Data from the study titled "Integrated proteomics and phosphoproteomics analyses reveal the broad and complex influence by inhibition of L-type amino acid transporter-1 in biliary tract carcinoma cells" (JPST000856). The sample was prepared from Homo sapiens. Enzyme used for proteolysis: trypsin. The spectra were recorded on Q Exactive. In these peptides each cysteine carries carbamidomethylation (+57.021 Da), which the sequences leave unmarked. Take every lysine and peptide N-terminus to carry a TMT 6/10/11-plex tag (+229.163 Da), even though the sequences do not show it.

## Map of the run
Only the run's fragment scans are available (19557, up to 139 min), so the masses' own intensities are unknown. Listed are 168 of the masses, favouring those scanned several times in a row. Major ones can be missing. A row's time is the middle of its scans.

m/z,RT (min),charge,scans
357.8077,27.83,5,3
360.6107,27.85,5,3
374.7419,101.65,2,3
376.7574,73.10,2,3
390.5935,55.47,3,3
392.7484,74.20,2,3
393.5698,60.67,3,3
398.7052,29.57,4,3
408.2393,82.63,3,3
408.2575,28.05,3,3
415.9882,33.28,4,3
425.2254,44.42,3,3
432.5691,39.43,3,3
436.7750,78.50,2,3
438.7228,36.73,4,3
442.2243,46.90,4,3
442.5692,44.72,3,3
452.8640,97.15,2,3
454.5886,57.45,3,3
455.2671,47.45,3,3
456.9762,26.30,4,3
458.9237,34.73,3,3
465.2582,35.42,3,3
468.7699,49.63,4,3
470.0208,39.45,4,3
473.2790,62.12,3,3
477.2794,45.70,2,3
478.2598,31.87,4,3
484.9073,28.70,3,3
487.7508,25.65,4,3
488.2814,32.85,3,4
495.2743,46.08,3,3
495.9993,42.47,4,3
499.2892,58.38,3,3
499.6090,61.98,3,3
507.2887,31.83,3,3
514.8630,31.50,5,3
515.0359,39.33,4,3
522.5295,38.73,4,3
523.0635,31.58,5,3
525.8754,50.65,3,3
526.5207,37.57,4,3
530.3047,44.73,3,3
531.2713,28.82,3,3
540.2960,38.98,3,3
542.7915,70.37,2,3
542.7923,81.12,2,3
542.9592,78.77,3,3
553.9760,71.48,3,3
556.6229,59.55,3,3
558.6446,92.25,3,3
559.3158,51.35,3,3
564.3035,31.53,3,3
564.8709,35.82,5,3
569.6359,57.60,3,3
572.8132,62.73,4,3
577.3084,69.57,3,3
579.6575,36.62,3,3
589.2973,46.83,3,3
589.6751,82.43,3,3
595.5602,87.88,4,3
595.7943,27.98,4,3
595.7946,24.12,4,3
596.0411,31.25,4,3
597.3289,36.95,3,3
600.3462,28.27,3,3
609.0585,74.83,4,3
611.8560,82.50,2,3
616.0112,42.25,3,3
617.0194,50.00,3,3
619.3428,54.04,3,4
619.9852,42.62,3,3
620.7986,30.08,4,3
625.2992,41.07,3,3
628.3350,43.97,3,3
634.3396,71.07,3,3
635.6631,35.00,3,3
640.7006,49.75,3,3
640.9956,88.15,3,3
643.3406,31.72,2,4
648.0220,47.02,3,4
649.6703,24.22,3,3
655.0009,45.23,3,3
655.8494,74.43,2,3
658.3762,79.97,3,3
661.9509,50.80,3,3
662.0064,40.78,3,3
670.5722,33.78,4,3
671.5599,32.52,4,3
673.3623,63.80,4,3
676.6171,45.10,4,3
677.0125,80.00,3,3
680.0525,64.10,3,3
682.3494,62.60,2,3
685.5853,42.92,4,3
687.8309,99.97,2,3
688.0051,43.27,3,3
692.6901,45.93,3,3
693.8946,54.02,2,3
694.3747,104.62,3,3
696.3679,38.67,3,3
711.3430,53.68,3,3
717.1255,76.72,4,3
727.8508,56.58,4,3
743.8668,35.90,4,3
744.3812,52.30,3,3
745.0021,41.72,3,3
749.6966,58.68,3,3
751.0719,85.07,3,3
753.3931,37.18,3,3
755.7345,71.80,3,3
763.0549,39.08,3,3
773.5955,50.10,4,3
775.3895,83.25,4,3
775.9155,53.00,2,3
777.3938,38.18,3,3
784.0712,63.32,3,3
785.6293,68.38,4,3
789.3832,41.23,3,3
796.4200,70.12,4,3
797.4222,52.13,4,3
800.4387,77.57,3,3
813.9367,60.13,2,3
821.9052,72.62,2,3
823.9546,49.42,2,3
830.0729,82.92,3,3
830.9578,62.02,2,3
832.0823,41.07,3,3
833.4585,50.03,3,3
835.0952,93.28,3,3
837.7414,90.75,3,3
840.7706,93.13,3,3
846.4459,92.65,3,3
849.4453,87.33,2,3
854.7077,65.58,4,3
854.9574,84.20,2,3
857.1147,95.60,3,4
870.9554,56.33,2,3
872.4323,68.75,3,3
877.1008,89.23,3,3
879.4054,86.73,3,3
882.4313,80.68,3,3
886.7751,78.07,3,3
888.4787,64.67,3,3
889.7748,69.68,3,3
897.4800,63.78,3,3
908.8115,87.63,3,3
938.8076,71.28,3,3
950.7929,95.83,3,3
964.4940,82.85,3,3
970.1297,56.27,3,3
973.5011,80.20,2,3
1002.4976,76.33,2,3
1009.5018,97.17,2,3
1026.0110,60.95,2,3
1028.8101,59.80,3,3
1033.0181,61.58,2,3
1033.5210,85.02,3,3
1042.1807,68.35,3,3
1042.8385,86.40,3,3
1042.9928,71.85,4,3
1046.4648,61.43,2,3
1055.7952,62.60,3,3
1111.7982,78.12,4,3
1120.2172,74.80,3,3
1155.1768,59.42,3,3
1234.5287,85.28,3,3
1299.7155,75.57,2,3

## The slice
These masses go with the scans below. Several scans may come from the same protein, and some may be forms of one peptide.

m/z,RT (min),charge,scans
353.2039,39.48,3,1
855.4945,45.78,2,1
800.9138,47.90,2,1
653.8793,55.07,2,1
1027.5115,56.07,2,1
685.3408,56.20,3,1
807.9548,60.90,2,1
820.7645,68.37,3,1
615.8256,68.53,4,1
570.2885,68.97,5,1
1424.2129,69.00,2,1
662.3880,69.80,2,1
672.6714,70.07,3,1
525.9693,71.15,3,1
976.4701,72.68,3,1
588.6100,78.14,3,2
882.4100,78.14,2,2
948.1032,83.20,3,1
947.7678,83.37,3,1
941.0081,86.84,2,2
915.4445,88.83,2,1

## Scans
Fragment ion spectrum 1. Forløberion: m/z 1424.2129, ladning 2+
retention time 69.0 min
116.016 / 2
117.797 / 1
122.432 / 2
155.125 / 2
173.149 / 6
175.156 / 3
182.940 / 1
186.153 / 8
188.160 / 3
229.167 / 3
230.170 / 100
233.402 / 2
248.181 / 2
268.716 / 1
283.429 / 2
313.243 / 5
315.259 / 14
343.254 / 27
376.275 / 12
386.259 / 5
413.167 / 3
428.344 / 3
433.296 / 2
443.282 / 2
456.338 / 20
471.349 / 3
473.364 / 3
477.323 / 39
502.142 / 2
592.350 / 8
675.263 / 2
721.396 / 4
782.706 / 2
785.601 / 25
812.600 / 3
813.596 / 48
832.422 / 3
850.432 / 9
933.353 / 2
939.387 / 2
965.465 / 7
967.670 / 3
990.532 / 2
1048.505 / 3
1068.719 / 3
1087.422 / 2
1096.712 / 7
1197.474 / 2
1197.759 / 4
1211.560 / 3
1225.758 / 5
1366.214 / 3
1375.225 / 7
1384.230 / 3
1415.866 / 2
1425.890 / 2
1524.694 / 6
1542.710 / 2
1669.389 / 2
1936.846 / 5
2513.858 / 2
Best match: LLKPGEEPSEYT(+79.97)DEEDTK, strong, 90%; or LLKPGEEPS(+79.97)EYTDEEDTK, very weak, 10%
The doubt is over which residue is modified.
Source protein: Membrane-associated progesterone receptor component 2 (PGRMC2, O15173)
Matched peaks (top candidate): 230.170 = tag ion, 813.596 = b3, 477.323 = y2, 343.254 = b1, 785.601 = a3, 456.338 = b2, 315.259 = a1, 376.275 = y1, 850.432 = y5, 592.350 = y3, 1096.712 = b6, 1375.225 = parent-H3PO4++, 965.465 = y6, 1524.694 = y11-H3PO4, 1936.846 = y15-H3PO4, 1225.758 = b7, 1197.759 = a7, 721.396 = y4, 1068.719 = a6, 428.344 = a2, 832.422 = y5-H2O, 471.349 = int LK, 1211.560 = y8-H3PO4, 967.670 = b5, 413.167 = int PGEE, 1048.505 = y7-H3PO4

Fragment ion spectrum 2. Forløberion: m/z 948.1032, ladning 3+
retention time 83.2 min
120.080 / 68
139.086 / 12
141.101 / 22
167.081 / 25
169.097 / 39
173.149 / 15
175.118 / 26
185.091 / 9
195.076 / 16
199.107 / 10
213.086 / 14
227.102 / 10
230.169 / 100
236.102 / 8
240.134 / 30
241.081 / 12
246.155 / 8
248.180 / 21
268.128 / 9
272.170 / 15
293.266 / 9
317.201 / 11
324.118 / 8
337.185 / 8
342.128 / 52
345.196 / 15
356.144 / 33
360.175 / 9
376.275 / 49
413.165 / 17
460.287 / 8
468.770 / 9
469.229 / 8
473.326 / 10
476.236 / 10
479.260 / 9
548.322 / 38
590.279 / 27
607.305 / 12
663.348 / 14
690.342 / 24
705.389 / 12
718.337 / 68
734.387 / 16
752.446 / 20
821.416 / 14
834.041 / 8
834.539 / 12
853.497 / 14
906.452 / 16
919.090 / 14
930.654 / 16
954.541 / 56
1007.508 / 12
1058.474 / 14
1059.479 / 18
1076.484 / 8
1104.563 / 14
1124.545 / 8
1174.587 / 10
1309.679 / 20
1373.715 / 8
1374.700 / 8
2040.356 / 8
Best match: DMNQPSSSFFSIS(+79.97)PTSNSSATIAR selected as M+1, strong, 85%; or DMNQPSSSFFS(+79.97)ISPTSNSSATIAR selected as M+1, very weak, 10%
The doubt is over which residue is modified.
Source protein: Double-stranded RNA-binding protein Staufen homolog 2 (STAU2, Q9NUL3)
Matched peaks (top candidate): 230.169 = tag ion, 718.337 = b4, 120.080 = imm. F, 590.279 = b3, 175.118 = y1, 690.342 = a4, 1059.479 = b8-H2O isotope, 345.196 = b1, 1104.563 = y11, 1058.474 = b8-H2O, 1007.508 = y10, 705.389 = y7, 317.201 = a1, 476.236 = b2, 1076.484 = b8, 460.287 = y4, 246.155 = y2

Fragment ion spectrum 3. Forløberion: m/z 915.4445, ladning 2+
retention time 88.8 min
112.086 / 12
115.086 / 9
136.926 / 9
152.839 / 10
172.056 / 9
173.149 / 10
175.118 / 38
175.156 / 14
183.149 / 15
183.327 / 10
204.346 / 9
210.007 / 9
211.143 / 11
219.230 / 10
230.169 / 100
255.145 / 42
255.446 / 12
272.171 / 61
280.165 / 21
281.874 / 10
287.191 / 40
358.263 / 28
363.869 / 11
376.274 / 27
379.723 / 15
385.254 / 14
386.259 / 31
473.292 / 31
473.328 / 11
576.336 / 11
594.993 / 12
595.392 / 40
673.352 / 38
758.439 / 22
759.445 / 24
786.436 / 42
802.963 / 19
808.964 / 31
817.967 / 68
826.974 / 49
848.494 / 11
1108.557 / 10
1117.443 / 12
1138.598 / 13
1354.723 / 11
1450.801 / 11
Best match: GVSMS(+79.97)LPSS(+79.97)PLLPR, moderate, 75%; or GVSMS(+79.97)LPS(+79.97)SPLLPR, very weak, 20%
The doubt is over which residue is modified.
Source protein: Protein TANC1 (TANC1, Q9C0D5)
Matched peaks (top candidate): 230.169 = tag ion, 272.171 = y2, 786.436 = b6-H3PO4, 255.145 = y2-NH3, 287.191 = b1, 595.392 = y5, 673.352 = b5-H3PO4, 175.118 = y1, 473.292 = b3, 386.259 = b2, 358.263 = a2, 385.254 = y3, 112.086 = imm. R-NH3, 848.494 = y8-H3PO4

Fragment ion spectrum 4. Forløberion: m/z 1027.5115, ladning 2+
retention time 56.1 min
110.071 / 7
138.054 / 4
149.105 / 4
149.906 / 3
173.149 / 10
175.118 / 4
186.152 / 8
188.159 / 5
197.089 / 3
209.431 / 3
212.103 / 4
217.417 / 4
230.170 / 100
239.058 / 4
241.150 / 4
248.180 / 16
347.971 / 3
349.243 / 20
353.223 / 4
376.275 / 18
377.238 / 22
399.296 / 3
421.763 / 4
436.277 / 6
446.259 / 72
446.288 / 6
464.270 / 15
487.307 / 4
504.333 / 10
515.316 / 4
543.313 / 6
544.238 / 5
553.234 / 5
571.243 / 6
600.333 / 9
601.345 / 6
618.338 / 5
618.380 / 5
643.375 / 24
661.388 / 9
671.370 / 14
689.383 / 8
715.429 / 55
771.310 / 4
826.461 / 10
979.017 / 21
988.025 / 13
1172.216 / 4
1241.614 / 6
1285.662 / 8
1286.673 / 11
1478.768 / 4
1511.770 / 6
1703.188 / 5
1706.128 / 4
Best match: FS(+79.97)PGAPGGSGSQPNQK, very strong, 98%
Source protein: Zyxin (ZYX, Q15942)
Matched peaks: 230.170 = tag ion, 446.259 = b2-H3PO4, 715.429 = y4, 377.238 = b1, 349.243 = a1, 376.275 = y1, 671.370 = b5-H3PO4, 1286.673 = y11 isotope, 826.461 = y5-NH3, 504.333 = y2, 600.333 = b4-H3PO4, 1285.662 = y11, 543.313 = b3-H3PO4, 601.345 = y3-NH3, 1241.614 = b12-H3PO4, 618.380 = y3, 544.238 = b2, 212.103 = int PN, 487.307 = y2-NH3

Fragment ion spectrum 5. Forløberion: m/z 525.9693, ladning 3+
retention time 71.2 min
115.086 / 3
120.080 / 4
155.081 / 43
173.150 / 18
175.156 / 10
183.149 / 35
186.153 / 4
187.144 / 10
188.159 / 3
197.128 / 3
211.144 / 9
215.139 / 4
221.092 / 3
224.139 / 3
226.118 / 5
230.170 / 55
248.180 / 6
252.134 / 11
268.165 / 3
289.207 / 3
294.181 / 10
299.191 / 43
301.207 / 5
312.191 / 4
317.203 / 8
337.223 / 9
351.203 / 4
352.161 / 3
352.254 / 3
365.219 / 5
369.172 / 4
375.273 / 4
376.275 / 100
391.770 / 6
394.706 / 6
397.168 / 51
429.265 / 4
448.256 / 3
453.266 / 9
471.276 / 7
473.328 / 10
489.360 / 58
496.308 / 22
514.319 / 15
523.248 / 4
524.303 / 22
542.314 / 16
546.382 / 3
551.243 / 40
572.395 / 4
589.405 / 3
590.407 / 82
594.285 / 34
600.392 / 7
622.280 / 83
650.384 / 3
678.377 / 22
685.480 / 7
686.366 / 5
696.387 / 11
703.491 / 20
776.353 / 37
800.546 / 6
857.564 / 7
Best match: S(+79.97)PGAPGPLTLK, very strong, 99%
Source protein: Zyxin (ZYX, Q15942)
Matched peaks: 376.275 = y1, 622.280 = b4, 590.407 = y3, 489.360 = y2, 230.170 = tag ion, 397.168 = b1, 155.081 = int PG, 551.243 = b3, 776.353 = b6, 183.149 = int PL-CO, 594.285 = a4, 524.303 = b4-H3PO4, 678.377 = b6-H3PO4, 703.491 = y4, 252.134 = int PGP, 187.144 = int LT-CO, 294.181 = int PLT-H2O, 453.266 = b3-H3PO4, 211.144 = int PL, 685.480 = y4-H2O, 857.564 = y6, 391.770 = y5-H2O++, 800.546 = y5, 226.118 = int PGA, 365.219 = int PGPL, 523.248 = a3, 572.395 = y3-H2O, 312.191 = int PLT, 215.139 = int LT, 369.172 = a1, 197.128 = int LT-H2O, 268.165 = int GPL

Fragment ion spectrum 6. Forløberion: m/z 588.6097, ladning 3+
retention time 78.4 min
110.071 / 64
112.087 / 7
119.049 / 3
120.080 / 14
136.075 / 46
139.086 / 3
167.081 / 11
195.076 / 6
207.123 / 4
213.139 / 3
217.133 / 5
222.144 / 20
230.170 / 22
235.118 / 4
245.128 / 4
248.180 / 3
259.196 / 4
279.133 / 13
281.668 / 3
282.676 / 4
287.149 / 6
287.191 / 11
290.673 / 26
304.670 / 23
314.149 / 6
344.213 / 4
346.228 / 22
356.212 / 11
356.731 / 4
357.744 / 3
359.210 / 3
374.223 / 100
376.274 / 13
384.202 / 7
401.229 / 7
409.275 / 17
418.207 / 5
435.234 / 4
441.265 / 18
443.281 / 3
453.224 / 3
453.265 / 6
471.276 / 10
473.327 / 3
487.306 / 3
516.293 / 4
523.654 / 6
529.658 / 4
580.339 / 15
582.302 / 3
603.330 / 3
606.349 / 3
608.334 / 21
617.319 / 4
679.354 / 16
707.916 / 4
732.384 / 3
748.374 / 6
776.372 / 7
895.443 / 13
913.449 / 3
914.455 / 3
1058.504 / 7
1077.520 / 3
Best match: GSPHYFS(+79.97)PFRPY, very strong, 99%
Source protein: Serine/arginine-rich splicing factor 9 (SRSF9, Q13242)
Matched peaks: 374.223 = b2, 110.071 = imm. H, 136.075 = imm. Y, 304.670 = b4++, 230.170 = tag ion, 346.228 = a2, 608.334 = b4, 679.354 = y5, 580.339 = a4, 120.080 = imm. F, 895.443 = y7-H3PO4, 279.133 = y2, 356.212 = b2-H2O, 287.191 = b1, 471.276 = b3, 401.229 = int PFR, 112.087 = imm. R-NH3, 1058.504 = y8-H3PO4, 748.374 = y6-H3PO4, 453.265 = b3-H2O, 217.133 = int PF-CO, 418.207 = y3-NH3, 207.123 = int PH-CO, 235.118 = int PH, 245.128 = int PF, 259.196 = a1, 435.234 = y3, 443.281 = a3, 582.302 = y4

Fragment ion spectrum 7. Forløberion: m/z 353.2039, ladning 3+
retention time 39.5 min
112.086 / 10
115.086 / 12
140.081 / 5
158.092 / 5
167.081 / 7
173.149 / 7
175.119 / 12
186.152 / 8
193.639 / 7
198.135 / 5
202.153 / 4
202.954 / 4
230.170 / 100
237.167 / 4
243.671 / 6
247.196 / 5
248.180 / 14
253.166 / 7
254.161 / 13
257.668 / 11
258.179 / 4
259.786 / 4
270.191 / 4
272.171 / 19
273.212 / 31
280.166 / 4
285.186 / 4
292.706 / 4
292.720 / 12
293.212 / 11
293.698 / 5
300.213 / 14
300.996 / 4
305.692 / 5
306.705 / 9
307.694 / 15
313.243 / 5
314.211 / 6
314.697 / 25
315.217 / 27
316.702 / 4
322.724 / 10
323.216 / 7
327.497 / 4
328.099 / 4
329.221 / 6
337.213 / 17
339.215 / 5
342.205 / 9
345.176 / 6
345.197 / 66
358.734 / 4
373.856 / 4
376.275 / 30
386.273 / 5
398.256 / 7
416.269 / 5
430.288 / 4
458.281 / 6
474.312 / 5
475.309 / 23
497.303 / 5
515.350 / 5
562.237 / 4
Best match: unidentified

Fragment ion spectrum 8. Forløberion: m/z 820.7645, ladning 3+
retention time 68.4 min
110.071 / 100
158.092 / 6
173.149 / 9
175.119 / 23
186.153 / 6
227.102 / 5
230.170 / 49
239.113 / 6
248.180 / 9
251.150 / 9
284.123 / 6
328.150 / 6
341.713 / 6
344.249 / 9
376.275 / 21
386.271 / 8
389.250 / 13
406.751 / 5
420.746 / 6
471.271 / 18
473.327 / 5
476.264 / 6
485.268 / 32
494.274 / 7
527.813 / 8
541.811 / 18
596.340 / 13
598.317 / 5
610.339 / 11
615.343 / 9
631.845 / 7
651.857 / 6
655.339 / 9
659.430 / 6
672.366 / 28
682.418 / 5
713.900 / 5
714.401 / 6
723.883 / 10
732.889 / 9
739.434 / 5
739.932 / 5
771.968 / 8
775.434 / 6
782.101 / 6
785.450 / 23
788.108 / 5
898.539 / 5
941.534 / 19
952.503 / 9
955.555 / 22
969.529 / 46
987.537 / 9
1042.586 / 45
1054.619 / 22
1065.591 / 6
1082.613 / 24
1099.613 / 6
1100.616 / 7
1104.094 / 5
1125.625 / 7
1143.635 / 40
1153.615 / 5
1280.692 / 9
Best match: RQVS(+79.97)ASELHTSGILGPETLR, strong, 95%; or RQVSAS(+79.97)ELHTSGILGPETLR, very weak, 5%
The doubt is over which residue is modified.
Source protein: Epiplakin (EPPK1, P58107)
Matched peaks (top candidate): 110.071 = imm. H, 230.170 = tag ion, 969.529 = b7-H3PO4, 1042.586 = y10, 1143.635 = y11, 485.268 = b7-H3PO4++, 672.366 = y6, 1082.613 = b8-H3PO4, 785.450 = y7, 175.119 = y1, 955.555 = y9, 541.811 = b8-H3PO4++, 389.250 = y3, 610.339 = b9-H3PO4++, 655.339 = y6-NH3, 251.150 = int LH, 732.889 = b12-H3PO4++, 987.537 = b17-H3PO4++, 615.343 = y5, 1280.692 = y12, 386.271 = b1, 631.845 = y12-H2O++, 1125.625 = y11-H2O, 341.713 = b4-H3PO4++, 284.123 = int GPE, 239.113 = int HT, 420.746 = b6-H3PO4++, 328.150 = int PET, 158.092 = y1-NH3, 898.539 = y8, 788.108 = parent-H3PO4+++, 598.317 = y5-NH3, 682.418 = b4-H3PO4, 227.102 = int PE

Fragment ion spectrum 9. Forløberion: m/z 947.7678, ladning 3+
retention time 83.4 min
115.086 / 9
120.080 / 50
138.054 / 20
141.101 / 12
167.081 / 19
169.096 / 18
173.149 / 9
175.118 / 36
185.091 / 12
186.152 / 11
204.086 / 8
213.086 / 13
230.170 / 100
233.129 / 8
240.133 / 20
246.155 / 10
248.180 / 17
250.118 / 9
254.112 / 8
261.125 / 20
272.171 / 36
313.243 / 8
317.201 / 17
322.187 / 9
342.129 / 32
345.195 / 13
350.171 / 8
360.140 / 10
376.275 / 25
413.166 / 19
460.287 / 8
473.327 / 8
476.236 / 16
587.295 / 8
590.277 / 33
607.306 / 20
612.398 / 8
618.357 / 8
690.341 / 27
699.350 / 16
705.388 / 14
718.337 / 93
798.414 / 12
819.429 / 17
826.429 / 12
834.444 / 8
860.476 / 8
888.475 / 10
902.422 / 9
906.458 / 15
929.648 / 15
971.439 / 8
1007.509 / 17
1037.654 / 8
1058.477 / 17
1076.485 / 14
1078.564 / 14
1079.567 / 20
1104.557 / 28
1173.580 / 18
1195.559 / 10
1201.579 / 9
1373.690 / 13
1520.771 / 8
Best match: DMNQPSSSFFSIS(+79.97)PTSNSSATIAR, very strong, 98%
Source protein: Double-stranded RNA-binding protein Staufen homolog 2 (STAU2, Q9NUL3)
Matched peaks: 230.170 = tag ion, 718.337 = b4, 120.080 = imm. F, 175.118 = y1, 590.277 = b3, 1104.557 = y11, 690.341 = a4, 167.081 = int PS-H2O, 1173.580 = y12-H3PO4, 317.201 = a1, 1058.477 = b8-H2O, 819.429 = y8, 1007.509 = y10, 476.236 = b2, 906.458 = y9, 1076.485 = b8, 705.388 = y7, 1373.690 = y14-H3PO4, 345.195 = b1, 185.091 = int PS, 246.155 = y2, 902.422 = b6, 587.295 = y12-H3PO4++, 460.287 = y4, 618.357 = y6, 971.439 = b7-H2O, 1520.771 = y15-H3PO4

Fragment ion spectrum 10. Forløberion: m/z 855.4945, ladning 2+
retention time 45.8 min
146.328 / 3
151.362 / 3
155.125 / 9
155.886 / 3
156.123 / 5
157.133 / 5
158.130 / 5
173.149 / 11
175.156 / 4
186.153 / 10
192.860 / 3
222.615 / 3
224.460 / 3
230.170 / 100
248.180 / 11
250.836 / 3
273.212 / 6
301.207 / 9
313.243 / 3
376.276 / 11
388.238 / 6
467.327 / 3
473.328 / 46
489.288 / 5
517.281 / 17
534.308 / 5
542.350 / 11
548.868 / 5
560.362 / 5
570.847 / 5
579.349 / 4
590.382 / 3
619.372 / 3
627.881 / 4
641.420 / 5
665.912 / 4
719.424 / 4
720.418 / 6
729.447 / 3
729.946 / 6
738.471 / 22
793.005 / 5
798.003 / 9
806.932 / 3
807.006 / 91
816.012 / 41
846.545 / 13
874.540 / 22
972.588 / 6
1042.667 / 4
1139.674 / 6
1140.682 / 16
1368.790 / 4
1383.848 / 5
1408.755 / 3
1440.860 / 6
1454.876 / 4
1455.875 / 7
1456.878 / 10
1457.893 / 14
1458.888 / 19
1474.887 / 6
Best match: ASEKPVS(+79.97)PK, very strong, 99%
Source protein: Isoform 1 of Rho guanine nucleotide exchange factor 7 (ARHGEF7, Q14155-1) (or a close relative)
Matched peaks: 230.170 = tag ion, 473.328 = y2, 874.540 = b4, 738.471 = y5-H3PO4, 517.281 = b3, 846.545 = a4, 376.276 = y1, 542.350 = y3-H3PO4, 301.207 = b1, 388.238 = b2, 1139.674 = b7-H3PO4, 273.212 = a1, 641.420 = y4-H3PO4, 489.288 = a3

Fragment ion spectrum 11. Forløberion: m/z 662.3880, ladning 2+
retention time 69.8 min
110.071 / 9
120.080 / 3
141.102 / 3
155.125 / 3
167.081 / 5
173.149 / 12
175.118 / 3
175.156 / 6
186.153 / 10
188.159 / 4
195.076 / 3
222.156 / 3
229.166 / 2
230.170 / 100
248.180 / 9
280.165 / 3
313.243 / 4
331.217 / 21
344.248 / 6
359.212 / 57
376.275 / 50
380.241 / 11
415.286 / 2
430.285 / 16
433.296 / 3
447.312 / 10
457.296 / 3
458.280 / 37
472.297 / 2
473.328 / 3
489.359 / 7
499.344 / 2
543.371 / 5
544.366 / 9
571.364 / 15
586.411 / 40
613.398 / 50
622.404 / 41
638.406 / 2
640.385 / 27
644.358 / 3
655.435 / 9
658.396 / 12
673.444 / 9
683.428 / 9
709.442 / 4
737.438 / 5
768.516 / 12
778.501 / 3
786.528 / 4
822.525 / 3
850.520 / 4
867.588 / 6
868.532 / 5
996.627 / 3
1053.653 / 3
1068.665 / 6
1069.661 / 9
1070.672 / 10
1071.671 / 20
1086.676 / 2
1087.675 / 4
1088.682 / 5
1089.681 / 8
Best match: EVLS(+79.97)PLK, very strong, 99%
Source protein: Protein POF1B (POF1B, Q8WVV4)
Matched peaks: 230.170 = tag ion, 359.212 = b1, 613.398 = parent-H3PO4++, 376.275 = y1, 586.411 = y3, 458.280 = b2, 640.385 = b4-H3PO4, 331.217 = a1, 430.285 = a2, 571.364 = b3, 768.516 = y5-H3PO4, 655.435 = y4-H3PO4, 489.359 = y2, 867.588 = y6-H3PO4, 737.438 = b5-H3PO4, 543.371 = a3, 850.520 = b6-H3PO4

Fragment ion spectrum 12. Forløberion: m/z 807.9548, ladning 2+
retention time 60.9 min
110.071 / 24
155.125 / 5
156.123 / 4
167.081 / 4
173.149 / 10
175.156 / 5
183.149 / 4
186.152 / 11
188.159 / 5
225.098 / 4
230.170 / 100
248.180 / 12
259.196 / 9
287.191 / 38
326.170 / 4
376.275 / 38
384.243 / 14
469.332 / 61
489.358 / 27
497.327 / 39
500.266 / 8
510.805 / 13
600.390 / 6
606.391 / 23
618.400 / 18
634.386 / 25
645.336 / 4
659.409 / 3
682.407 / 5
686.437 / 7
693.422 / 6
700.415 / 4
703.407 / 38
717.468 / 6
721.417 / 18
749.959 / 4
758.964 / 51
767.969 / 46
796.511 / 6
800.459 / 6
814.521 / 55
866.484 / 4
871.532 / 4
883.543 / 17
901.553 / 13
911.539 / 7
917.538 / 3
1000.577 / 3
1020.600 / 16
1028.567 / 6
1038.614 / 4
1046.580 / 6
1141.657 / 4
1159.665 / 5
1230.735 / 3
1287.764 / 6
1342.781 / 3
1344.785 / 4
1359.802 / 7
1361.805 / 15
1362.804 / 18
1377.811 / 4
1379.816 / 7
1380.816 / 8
Best match: GPIHS(+79.97)PVELK, very strong, 99%
Source protein: Nuclear factor interleukin-3-regulated protein (NFIL3, Q16649)
Matched peaks: 230.170 = tag ion, 469.332 = a3, 814.521 = y5, 758.964 = parent-H3PO4++, 497.327 = b3, 703.407 = b5-H3PO4, 287.191 = b1, 376.275 = y1, 489.358 = y2, 634.386 = b4, 110.071 = imm. H, 606.391 = a4, 618.400 = y3, 883.543 = y6-H3PO4, 1020.600 = y7-H3PO4, 384.243 = b2, 510.805 = y7-H3PO4++, 259.196 = a1, 1028.567 = b8-H3PO4, 717.468 = y4, 796.511 = y5-H2O, 600.390 = y3-H2O, 800.459 = b6-H3PO4, 326.170 = int PVE, 1141.657 = b9-H3PO4, 1230.735 = y9-H3PO4

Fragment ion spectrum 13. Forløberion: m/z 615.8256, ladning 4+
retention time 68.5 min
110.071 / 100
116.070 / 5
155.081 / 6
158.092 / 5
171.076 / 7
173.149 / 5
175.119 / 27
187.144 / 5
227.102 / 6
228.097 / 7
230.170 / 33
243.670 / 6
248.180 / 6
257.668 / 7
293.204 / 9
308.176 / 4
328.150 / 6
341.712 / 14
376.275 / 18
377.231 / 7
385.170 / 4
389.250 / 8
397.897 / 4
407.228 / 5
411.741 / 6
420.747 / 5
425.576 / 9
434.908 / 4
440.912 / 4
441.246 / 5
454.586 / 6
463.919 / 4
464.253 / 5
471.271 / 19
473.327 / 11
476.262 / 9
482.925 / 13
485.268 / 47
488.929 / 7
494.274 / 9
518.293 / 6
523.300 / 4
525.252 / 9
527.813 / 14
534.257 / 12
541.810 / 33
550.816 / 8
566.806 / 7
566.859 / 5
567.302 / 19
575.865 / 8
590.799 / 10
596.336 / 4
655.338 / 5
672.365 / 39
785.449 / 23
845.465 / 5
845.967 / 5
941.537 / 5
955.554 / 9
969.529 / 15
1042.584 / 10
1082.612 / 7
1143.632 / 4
The same neutral mass as scan 8, at another charge and at about the same time. The peaks in common include scan 8's y1, y3, y6, y7, y9, y10 and y11.
Best match: RQVS(+79.97)ASELHTSGILGPETLR, very strong, 99%
Source protein: Epiplakin (EPPK1, P58107)
Matched peaks: 110.071 = imm. H, 485.268 = b7-H3PO4++, 672.365 = y6, 541.810 = b8-H3PO4++, 230.170 = tag ion, 175.119 = y1, 785.449 = y7, 969.529 = b7-H3PO4, 341.712 = b4-H3PO4++, 534.257 = b7++, 590.799 = b8++, 1042.584 = y10, 955.554 = y9, 525.252 = b7-H2O++, 389.250 = y3, 1082.612 = b8-H3PO4, 257.668 = b2++, 377.231 = b5-H3PO4++, 518.293 = y4, 155.081 = int GP, 227.102 = int PE, 328.150 = int PET, 655.338 = y6-NH3, 845.967 = b14-H3PO4++, 420.747 = b6-H3PO4++, 158.092 = y1-NH3, 1143.632 = y11, 308.176 = y5++, 385.170 = int GPET

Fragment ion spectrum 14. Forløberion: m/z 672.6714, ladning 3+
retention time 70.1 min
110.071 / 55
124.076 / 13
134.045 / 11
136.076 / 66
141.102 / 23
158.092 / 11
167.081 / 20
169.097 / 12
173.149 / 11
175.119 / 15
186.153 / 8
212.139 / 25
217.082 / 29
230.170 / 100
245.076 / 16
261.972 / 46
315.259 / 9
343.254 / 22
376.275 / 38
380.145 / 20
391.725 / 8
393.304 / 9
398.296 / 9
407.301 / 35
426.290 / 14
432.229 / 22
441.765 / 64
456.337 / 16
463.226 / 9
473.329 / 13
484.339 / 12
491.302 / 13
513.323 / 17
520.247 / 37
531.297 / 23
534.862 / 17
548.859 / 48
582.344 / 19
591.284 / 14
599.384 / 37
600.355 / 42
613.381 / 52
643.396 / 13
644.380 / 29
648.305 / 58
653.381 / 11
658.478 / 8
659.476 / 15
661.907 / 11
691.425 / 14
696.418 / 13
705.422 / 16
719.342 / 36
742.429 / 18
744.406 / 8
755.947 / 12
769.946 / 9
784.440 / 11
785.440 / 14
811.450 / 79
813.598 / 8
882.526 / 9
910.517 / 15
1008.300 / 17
Relative to scan 1, this peptide measures about 831.42 Da lighter. Recurring here: that scan's b1, b2 and b3. Shifted by that mass: scan 1's y6 to 134.045 (y1 here).
Best match: LLKPGEEPSEYT(+79.97)D, moderate, 75%; or LLKPGEEPSEY(+79.97)TD, very weak, 15%; or LLKPGEEPS(+79.97)EYTD, very weak, 10%
The doubt is over which residue is modified.
Source protein: Membrane-associated progesterone receptor component 2 (PGRMC2, O15173)
Matched peaks (top candidate): 230.170 = tag ion, 136.076 = imm. Y, 613.381 = b7++, 548.859 = b6++, 407.301 = b3++, 217.082 = y2-H3PO4, 343.254 = b1, 380.145 = y3-H3PO4, 456.337 = b2, 705.422 = b9++, 696.418 = b9-H2O++, 484.339 = b5++, 134.045 = y1, 661.907 = b8++, 769.946 = b10++, 398.296 = b3-H2O++, 315.259 = a1, 813.598 = b3

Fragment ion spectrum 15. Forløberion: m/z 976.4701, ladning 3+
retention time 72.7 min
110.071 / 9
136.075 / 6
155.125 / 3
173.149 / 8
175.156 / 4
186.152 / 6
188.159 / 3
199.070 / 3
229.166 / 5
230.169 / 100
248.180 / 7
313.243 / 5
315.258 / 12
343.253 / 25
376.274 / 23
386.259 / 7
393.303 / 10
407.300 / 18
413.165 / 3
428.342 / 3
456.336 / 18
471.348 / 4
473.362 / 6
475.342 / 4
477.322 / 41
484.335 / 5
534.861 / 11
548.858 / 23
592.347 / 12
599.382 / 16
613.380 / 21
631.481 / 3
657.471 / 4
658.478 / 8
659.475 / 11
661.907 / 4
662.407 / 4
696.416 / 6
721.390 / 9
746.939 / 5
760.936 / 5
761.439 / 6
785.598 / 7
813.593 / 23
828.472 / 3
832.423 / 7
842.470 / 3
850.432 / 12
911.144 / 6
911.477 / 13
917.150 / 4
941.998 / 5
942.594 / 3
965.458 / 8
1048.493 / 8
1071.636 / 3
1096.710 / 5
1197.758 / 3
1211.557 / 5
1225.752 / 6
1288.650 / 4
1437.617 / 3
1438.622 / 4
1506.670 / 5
Relative to scan 1, the neutral mass is about 79.98 Da heavier. Recurring here: that scan's b6, b7, y1, y2, y3, y4, y5 and y6.
Best match: LLKPGEEPS(+79.97)EYT(+79.97)DEEDTK, very strong, 98%
Source protein: Membrane-associated progesterone receptor component 2 (PGRMC2, O15173)
Matched peaks: 230.169 = tag ion, 477.322 = y2, 343.253 = b1, 813.593 = b3, 376.274 = y1, 548.858 = b6++, 613.380 = b7++, 407.300 = b3++, 456.336 = b2, 592.347 = y3, 850.432 = y5, 315.258 = a1, 721.390 = y4, 1048.493 = y7-H3PO4, 965.458 = y6, 785.598 = a3, 832.423 = y5-H2O, 1225.752 = b7, 136.075 = imm. Y, 761.439 = b10-H3PO4++ isotope, 696.416 = b9-H3PO4++, 1096.710 = b6, 760.936 = b10-H3PO4++, 1211.557 = y8-H3PO4, 484.335 = b5++, 471.348 = int LK, 662.407 = b8++ isotope, 661.907 = b8++, 842.470 = b11-H3PO4++, 413.165 = int PGEE, 428.342 = a2, 1197.758 = a7

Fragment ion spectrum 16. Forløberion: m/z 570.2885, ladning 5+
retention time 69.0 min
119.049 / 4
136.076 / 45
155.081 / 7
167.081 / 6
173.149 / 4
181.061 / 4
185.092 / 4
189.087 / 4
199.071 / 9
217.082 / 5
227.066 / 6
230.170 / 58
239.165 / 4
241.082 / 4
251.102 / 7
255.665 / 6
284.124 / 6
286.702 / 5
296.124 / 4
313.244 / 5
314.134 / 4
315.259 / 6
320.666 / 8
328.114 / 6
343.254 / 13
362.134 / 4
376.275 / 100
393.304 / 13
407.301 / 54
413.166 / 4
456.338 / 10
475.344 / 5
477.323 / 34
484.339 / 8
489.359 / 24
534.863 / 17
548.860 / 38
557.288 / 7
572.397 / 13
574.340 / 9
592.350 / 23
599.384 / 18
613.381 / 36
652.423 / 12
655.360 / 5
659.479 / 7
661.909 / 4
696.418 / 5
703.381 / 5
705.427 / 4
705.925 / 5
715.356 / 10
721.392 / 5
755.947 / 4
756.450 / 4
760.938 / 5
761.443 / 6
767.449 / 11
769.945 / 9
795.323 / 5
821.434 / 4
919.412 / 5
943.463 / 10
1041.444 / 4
The same neutral mass as scan 1, in a different charge state and at about the same time. A modification may sit on another residue here, which would move the fragments between the two sites. Recurring here: scan 1's b1, b2, y1, y2, y3 and y4.
Best match: LLKPGEEPSEY(+79.97)TDEEDTK, weak, 55%; or LLKPGEEPS(+79.97)EYTDEEDTK, very weak, 25%; or LLKPGEEPSEYT(+79.97)DEEDTK, very weak, 20%
The doubt is over which residue is modified.
Source protein: Membrane-associated progesterone receptor component 2 (PGRMC2, O15173)
Matched peaks (top candidate): 376.275 = y1, 230.170 = tag ion, 407.301 = b3++, 136.076 = imm. Y, 548.860 = b6++, 613.381 = b7++, 477.323 = y2, 592.350 = y3, 343.254 = b1, 456.338 = b2, 199.071 = int SE-H2O, 769.945 = b10++, 574.340 = y3-H2O, 484.339 = b5++, 155.081 = int PG, 167.081 = int PS-H2O, 284.124 = int PGE, 315.259 = a1, 761.443 = b10-H2O++ isotope, 217.082 = int SE, 721.392 = y4, 696.418 = b9-H2O++, 760.938 = b10-H2O++, 705.925 = b9++ isotope, 703.381 = y4-H2O, 189.087 = int SE-CO, 705.427 = b9++, 296.124 = int EPS-H2O, 413.166 = int PGEE, 314.134 = int EPS, 185.092 = int PS, 239.165 = y2++, 661.909 = b8++

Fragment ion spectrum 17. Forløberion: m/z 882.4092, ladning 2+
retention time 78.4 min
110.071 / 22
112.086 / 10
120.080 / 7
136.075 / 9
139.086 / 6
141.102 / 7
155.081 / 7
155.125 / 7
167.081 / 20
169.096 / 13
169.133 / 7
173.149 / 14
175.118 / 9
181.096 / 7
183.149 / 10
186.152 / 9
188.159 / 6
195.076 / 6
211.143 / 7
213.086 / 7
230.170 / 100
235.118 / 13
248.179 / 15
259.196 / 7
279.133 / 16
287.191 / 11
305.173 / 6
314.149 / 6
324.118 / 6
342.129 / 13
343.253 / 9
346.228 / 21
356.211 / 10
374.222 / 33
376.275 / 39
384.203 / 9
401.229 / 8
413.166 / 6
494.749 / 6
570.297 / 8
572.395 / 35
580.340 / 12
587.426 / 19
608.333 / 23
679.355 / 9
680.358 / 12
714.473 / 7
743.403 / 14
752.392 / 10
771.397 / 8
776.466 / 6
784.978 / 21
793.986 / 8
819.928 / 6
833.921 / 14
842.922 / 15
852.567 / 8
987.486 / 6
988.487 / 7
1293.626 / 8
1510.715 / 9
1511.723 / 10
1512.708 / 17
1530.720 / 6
Same neutral mass as scan 6, in a different charge state and at about the same time. The peaks in common include scan 6's b1, b2, b4, y2 and y5.
Best match: GSPHYFS(+79.97)PFRPY, very strong, 98%
Source protein: Serine/arginine-rich splicing factor 9 (SRSF9, Q13242)
Matched peaks: 230.170 = tag ion, 374.222 = b2, 608.333 = b4, 110.071 = imm. H, 346.228 = a2, 279.133 = y2, 743.403 = a5, 580.340 = a4, 287.191 = b1, 112.086 = imm. R-NH3, 356.211 = b2-H2O, 679.355 = y5, 136.075 = imm. Y, 771.397 = b5, 401.229 = int PFR, 120.080 = imm. F, 259.196 = a1, 988.487 = b7-H3PO4 isotope, 987.486 = b7-H3PO4

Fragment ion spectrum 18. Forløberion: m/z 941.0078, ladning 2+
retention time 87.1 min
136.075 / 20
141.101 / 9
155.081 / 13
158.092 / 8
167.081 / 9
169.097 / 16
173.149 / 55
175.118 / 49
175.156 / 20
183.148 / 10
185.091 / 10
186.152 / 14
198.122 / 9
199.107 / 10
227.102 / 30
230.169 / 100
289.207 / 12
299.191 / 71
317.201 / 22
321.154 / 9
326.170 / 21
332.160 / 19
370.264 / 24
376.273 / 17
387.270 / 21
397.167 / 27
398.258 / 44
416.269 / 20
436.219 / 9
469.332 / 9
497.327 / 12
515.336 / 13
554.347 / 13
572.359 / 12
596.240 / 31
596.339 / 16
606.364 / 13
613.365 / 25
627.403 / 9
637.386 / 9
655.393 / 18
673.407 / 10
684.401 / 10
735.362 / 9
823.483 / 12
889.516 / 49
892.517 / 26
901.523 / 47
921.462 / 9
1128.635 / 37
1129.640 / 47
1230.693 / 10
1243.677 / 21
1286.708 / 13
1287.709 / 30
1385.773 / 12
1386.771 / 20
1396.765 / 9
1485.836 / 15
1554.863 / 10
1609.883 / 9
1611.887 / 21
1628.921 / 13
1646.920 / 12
Best match: S(+79.97)VVGTPAYLAPEVLR, very strong, 98%
Source protein: Serine/threonine-protein kinase D1 (PRKD1, Q15139) (or a close relative)
Matched peaks: 230.169 = tag ion, 175.118 = y1, 1129.640 = y10 isotope, 398.258 = b2-H3PO4, 1128.635 = y10, 397.167 = b1, 613.365 = y5, 387.270 = y3, 326.170 = int PEV, 1386.771 = y13 isotope, 136.075 = imm. Y, 332.160 = int PAY, 655.393 = b5-H3PO4, 596.339 = y5-NH3, 554.347 = b4-H3PO4, 1286.708 = y12, 823.483 = b7-H3PO4, 1385.773 = y13, 497.327 = b3-H3PO4, 684.401 = y6, 735.362 = b5-H2O, 1396.765 = b12-H3PO4, 921.462 = b7, 158.092 = y1-NH3

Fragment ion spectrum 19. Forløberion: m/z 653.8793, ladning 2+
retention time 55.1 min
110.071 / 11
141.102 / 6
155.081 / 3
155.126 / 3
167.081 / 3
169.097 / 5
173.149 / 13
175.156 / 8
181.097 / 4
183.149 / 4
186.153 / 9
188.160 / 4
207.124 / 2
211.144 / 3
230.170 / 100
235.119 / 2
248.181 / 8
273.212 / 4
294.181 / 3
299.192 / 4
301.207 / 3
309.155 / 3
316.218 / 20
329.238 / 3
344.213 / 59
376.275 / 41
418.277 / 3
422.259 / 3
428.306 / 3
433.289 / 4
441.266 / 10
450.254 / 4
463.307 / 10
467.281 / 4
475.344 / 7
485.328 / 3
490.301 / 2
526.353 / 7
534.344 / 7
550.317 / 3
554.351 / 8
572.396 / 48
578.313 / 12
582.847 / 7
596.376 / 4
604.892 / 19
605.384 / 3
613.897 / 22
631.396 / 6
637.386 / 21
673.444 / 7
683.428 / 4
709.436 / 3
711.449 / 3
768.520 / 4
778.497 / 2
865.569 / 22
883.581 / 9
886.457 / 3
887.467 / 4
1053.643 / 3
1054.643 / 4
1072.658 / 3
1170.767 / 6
Best match: NPIT(+79.97)PVK, strong, 90%
Source protein: Transcription factor E2F7 (E2F7, Q96AV8)
Matched peaks: 230.170 = tag ion, 344.213 = b1, 572.396 = y3, 376.275 = y1, 865.569 = y6-H3PO4, 637.386 = b4-H3PO4, 316.218 = a1, 604.892 = parent-H3PO4++, 441.266 = b2, 554.351 = b3, 475.344 = y2, 526.353 = a3, 433.289 = y6-H3PO4++, 768.520 = y5-H3PO4, 183.149 = int PI-CO, 211.144 = int PI

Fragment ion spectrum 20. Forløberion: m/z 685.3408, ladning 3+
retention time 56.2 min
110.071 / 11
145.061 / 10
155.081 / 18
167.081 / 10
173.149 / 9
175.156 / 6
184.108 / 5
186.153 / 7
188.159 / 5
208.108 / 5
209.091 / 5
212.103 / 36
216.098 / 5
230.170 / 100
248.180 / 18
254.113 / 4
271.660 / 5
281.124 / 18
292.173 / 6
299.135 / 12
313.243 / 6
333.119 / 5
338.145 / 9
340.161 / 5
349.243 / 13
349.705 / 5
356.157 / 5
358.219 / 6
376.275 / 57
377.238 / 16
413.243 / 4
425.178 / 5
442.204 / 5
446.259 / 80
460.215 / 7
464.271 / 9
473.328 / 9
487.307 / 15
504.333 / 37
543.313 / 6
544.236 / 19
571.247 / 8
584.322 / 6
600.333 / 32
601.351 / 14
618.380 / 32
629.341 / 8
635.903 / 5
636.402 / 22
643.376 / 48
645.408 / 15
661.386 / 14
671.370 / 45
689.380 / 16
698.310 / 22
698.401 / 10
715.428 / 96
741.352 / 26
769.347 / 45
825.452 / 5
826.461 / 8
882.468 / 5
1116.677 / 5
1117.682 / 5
The same neutral mass as scan 4, at another charge and at about the same time. The peaks in common include that scan's b1, b2, y1, y2, y3 and y4.
Best match: FS(+79.97)PGAPGGSGSQPNQK, very strong, 99%
Source protein: Zyxin (ZYX, Q15942)
Matched peaks: 230.170 = tag ion, 715.428 = y4, 446.259 = b2-H3PO4, 376.275 = y1, 769.347 = b5, 671.370 = b5-H3PO4, 504.333 = y2, 212.103 = int PN, 600.333 = b4-H3PO4, 618.380 = y3, 741.352 = a5, 698.310 = b4, 544.236 = b2, 155.081 = int PG, 377.238 = b1, 487.307 = y2-NH3, 601.351 = y3-NH3, 349.243 = a1, 299.135 = int PGGS, 698.401 = y4-NH3, 145.061 = int GS, 826.461 = y5-NH3, 543.313 = b3-H3PO4, 358.219 = y4++, 356.157 = int PGGSG, 184.108 = int PN-CO, 825.452 = b7-H3PO4, 349.705 = y4-NH3++, 882.468 = b8-H3PO4, 216.098 = int SQ, 340.161 = int QPN

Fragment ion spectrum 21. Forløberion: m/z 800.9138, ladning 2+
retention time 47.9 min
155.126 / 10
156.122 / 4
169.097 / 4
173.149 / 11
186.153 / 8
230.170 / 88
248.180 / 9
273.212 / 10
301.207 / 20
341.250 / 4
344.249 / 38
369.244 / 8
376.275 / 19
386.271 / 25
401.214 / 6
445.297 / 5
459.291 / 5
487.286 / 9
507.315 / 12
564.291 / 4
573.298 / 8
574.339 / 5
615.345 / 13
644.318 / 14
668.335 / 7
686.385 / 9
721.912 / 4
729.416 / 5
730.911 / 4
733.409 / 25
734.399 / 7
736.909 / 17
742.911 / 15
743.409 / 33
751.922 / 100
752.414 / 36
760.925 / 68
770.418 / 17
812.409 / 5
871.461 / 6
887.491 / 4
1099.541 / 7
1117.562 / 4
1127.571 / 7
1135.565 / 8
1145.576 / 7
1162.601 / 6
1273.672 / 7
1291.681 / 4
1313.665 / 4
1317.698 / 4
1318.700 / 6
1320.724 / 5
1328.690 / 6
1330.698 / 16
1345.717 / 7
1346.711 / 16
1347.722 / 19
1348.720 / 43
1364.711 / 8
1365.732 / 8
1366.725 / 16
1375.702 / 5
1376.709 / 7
Best match: AWQASRES(+79.97)K, moderate, 80%; or AWQAS(+79.97)RESK, very weak, 20%
The doubt is over which residue is modified.
Source protein: Regulator of G-protein signaling 19 (RGS19, P49795)
Matched peaks (top candidate): 751.922 = parent-H3PO4++, 230.170 = tag ion, 301.207 = b1, 376.275 = y1, 615.345 = b3, 273.212 = a1, 487.286 = b2, 686.385 = b4, 1127.571 = b8-H3PO4, 574.339 = y3-H3PO4, 459.291 = a2, 445.297 = y2-H3PO4, 564.291 = b8-H3PO4++

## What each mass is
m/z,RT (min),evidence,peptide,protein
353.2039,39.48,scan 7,unknown,-
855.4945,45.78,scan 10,ASEKPVS(+79.97)PK,ARHGEF7 (or a close relative)
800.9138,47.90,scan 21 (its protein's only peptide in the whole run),AWQASRES(+79.97)K (site uncertain),RGS19 (rests on one peptide)
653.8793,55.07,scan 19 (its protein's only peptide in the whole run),NPIT(+79.97)PVK,E2F7 (rests on one peptide)
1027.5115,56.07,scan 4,FS(+79.97)PGAPGGSGSQPNQK,ZYX
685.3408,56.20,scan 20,FS(+79.97)PGAPGGSGSQPNQK,ZYX
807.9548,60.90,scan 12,GPIHS(+79.97)PVELK,NFIL3
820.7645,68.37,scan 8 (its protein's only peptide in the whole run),RQVS(+79.97)ASELHTSGILGPETLR (site uncertain),EPPK1 (rests on one peptide)
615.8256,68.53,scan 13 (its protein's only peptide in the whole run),RQVS(+79.97)ASELHTSGILGPETLR,EPPK1 (rests on one peptide)
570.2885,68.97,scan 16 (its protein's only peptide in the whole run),LLKPGEEPSEY(+79.97)TDEEDTK (site uncertain),PGRMC2 (rests on one peptide)
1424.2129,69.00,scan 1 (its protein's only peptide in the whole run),LLKPGEEPSEYT(+79.97)DEEDTK (site uncertain),PGRMC2 (rests on one peptide)
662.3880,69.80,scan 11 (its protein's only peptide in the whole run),EVLS(+79.97)PLK,POF1B (rests on one peptide)
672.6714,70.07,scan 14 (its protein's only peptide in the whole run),LLKPGEEPSEYT(+79.97)D (site uncertain),PGRMC2 (rests on one peptide)
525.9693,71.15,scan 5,S(+79.97)PGAPGPLTLK,ZYX
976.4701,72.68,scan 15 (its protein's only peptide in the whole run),LLKPGEEPS(+79.97)EYT(+79.97)DEEDTK,PGRMC2 (rests on one peptide)
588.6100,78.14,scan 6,GSPHYFS(+79.97)PFRPY,SRSF9
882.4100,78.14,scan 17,GSPHYFS(+79.97)PFRPY,SRSF9
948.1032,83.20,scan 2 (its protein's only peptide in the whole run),DMNQPSSSFFSIS(+79.97)PTSNSSATIAR selected as M+1 (site uncertain),STAU2 (rests on one peptide)
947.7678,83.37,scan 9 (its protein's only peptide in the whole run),DMNQPSSSFFSIS(+79.97)PTSNSSATIAR,STAU2 (rests on one peptide)
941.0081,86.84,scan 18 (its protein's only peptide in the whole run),S(+79.97)VVGTPAYLAPEVLR,PRKD1 (or a close relative) (rests on one peptide)
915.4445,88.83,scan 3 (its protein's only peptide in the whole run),GVSMS(+79.97)LPSS(+79.97)PLLPR (site uncertain),TANC1 (rests on one peptide)

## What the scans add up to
- Scans 1, 14, 15 and 16: 2 peptides of Membrane-associated progesterone receptor component 2 (PGRMC2, O15173). These scans cover residues 200-217 of its 223 residues.
- Scans 4, 5 and 20: 2 peptides of Zyxin (ZYX, Q15942). These scans cover residues 280-295 and 344-354 of its 572 residues.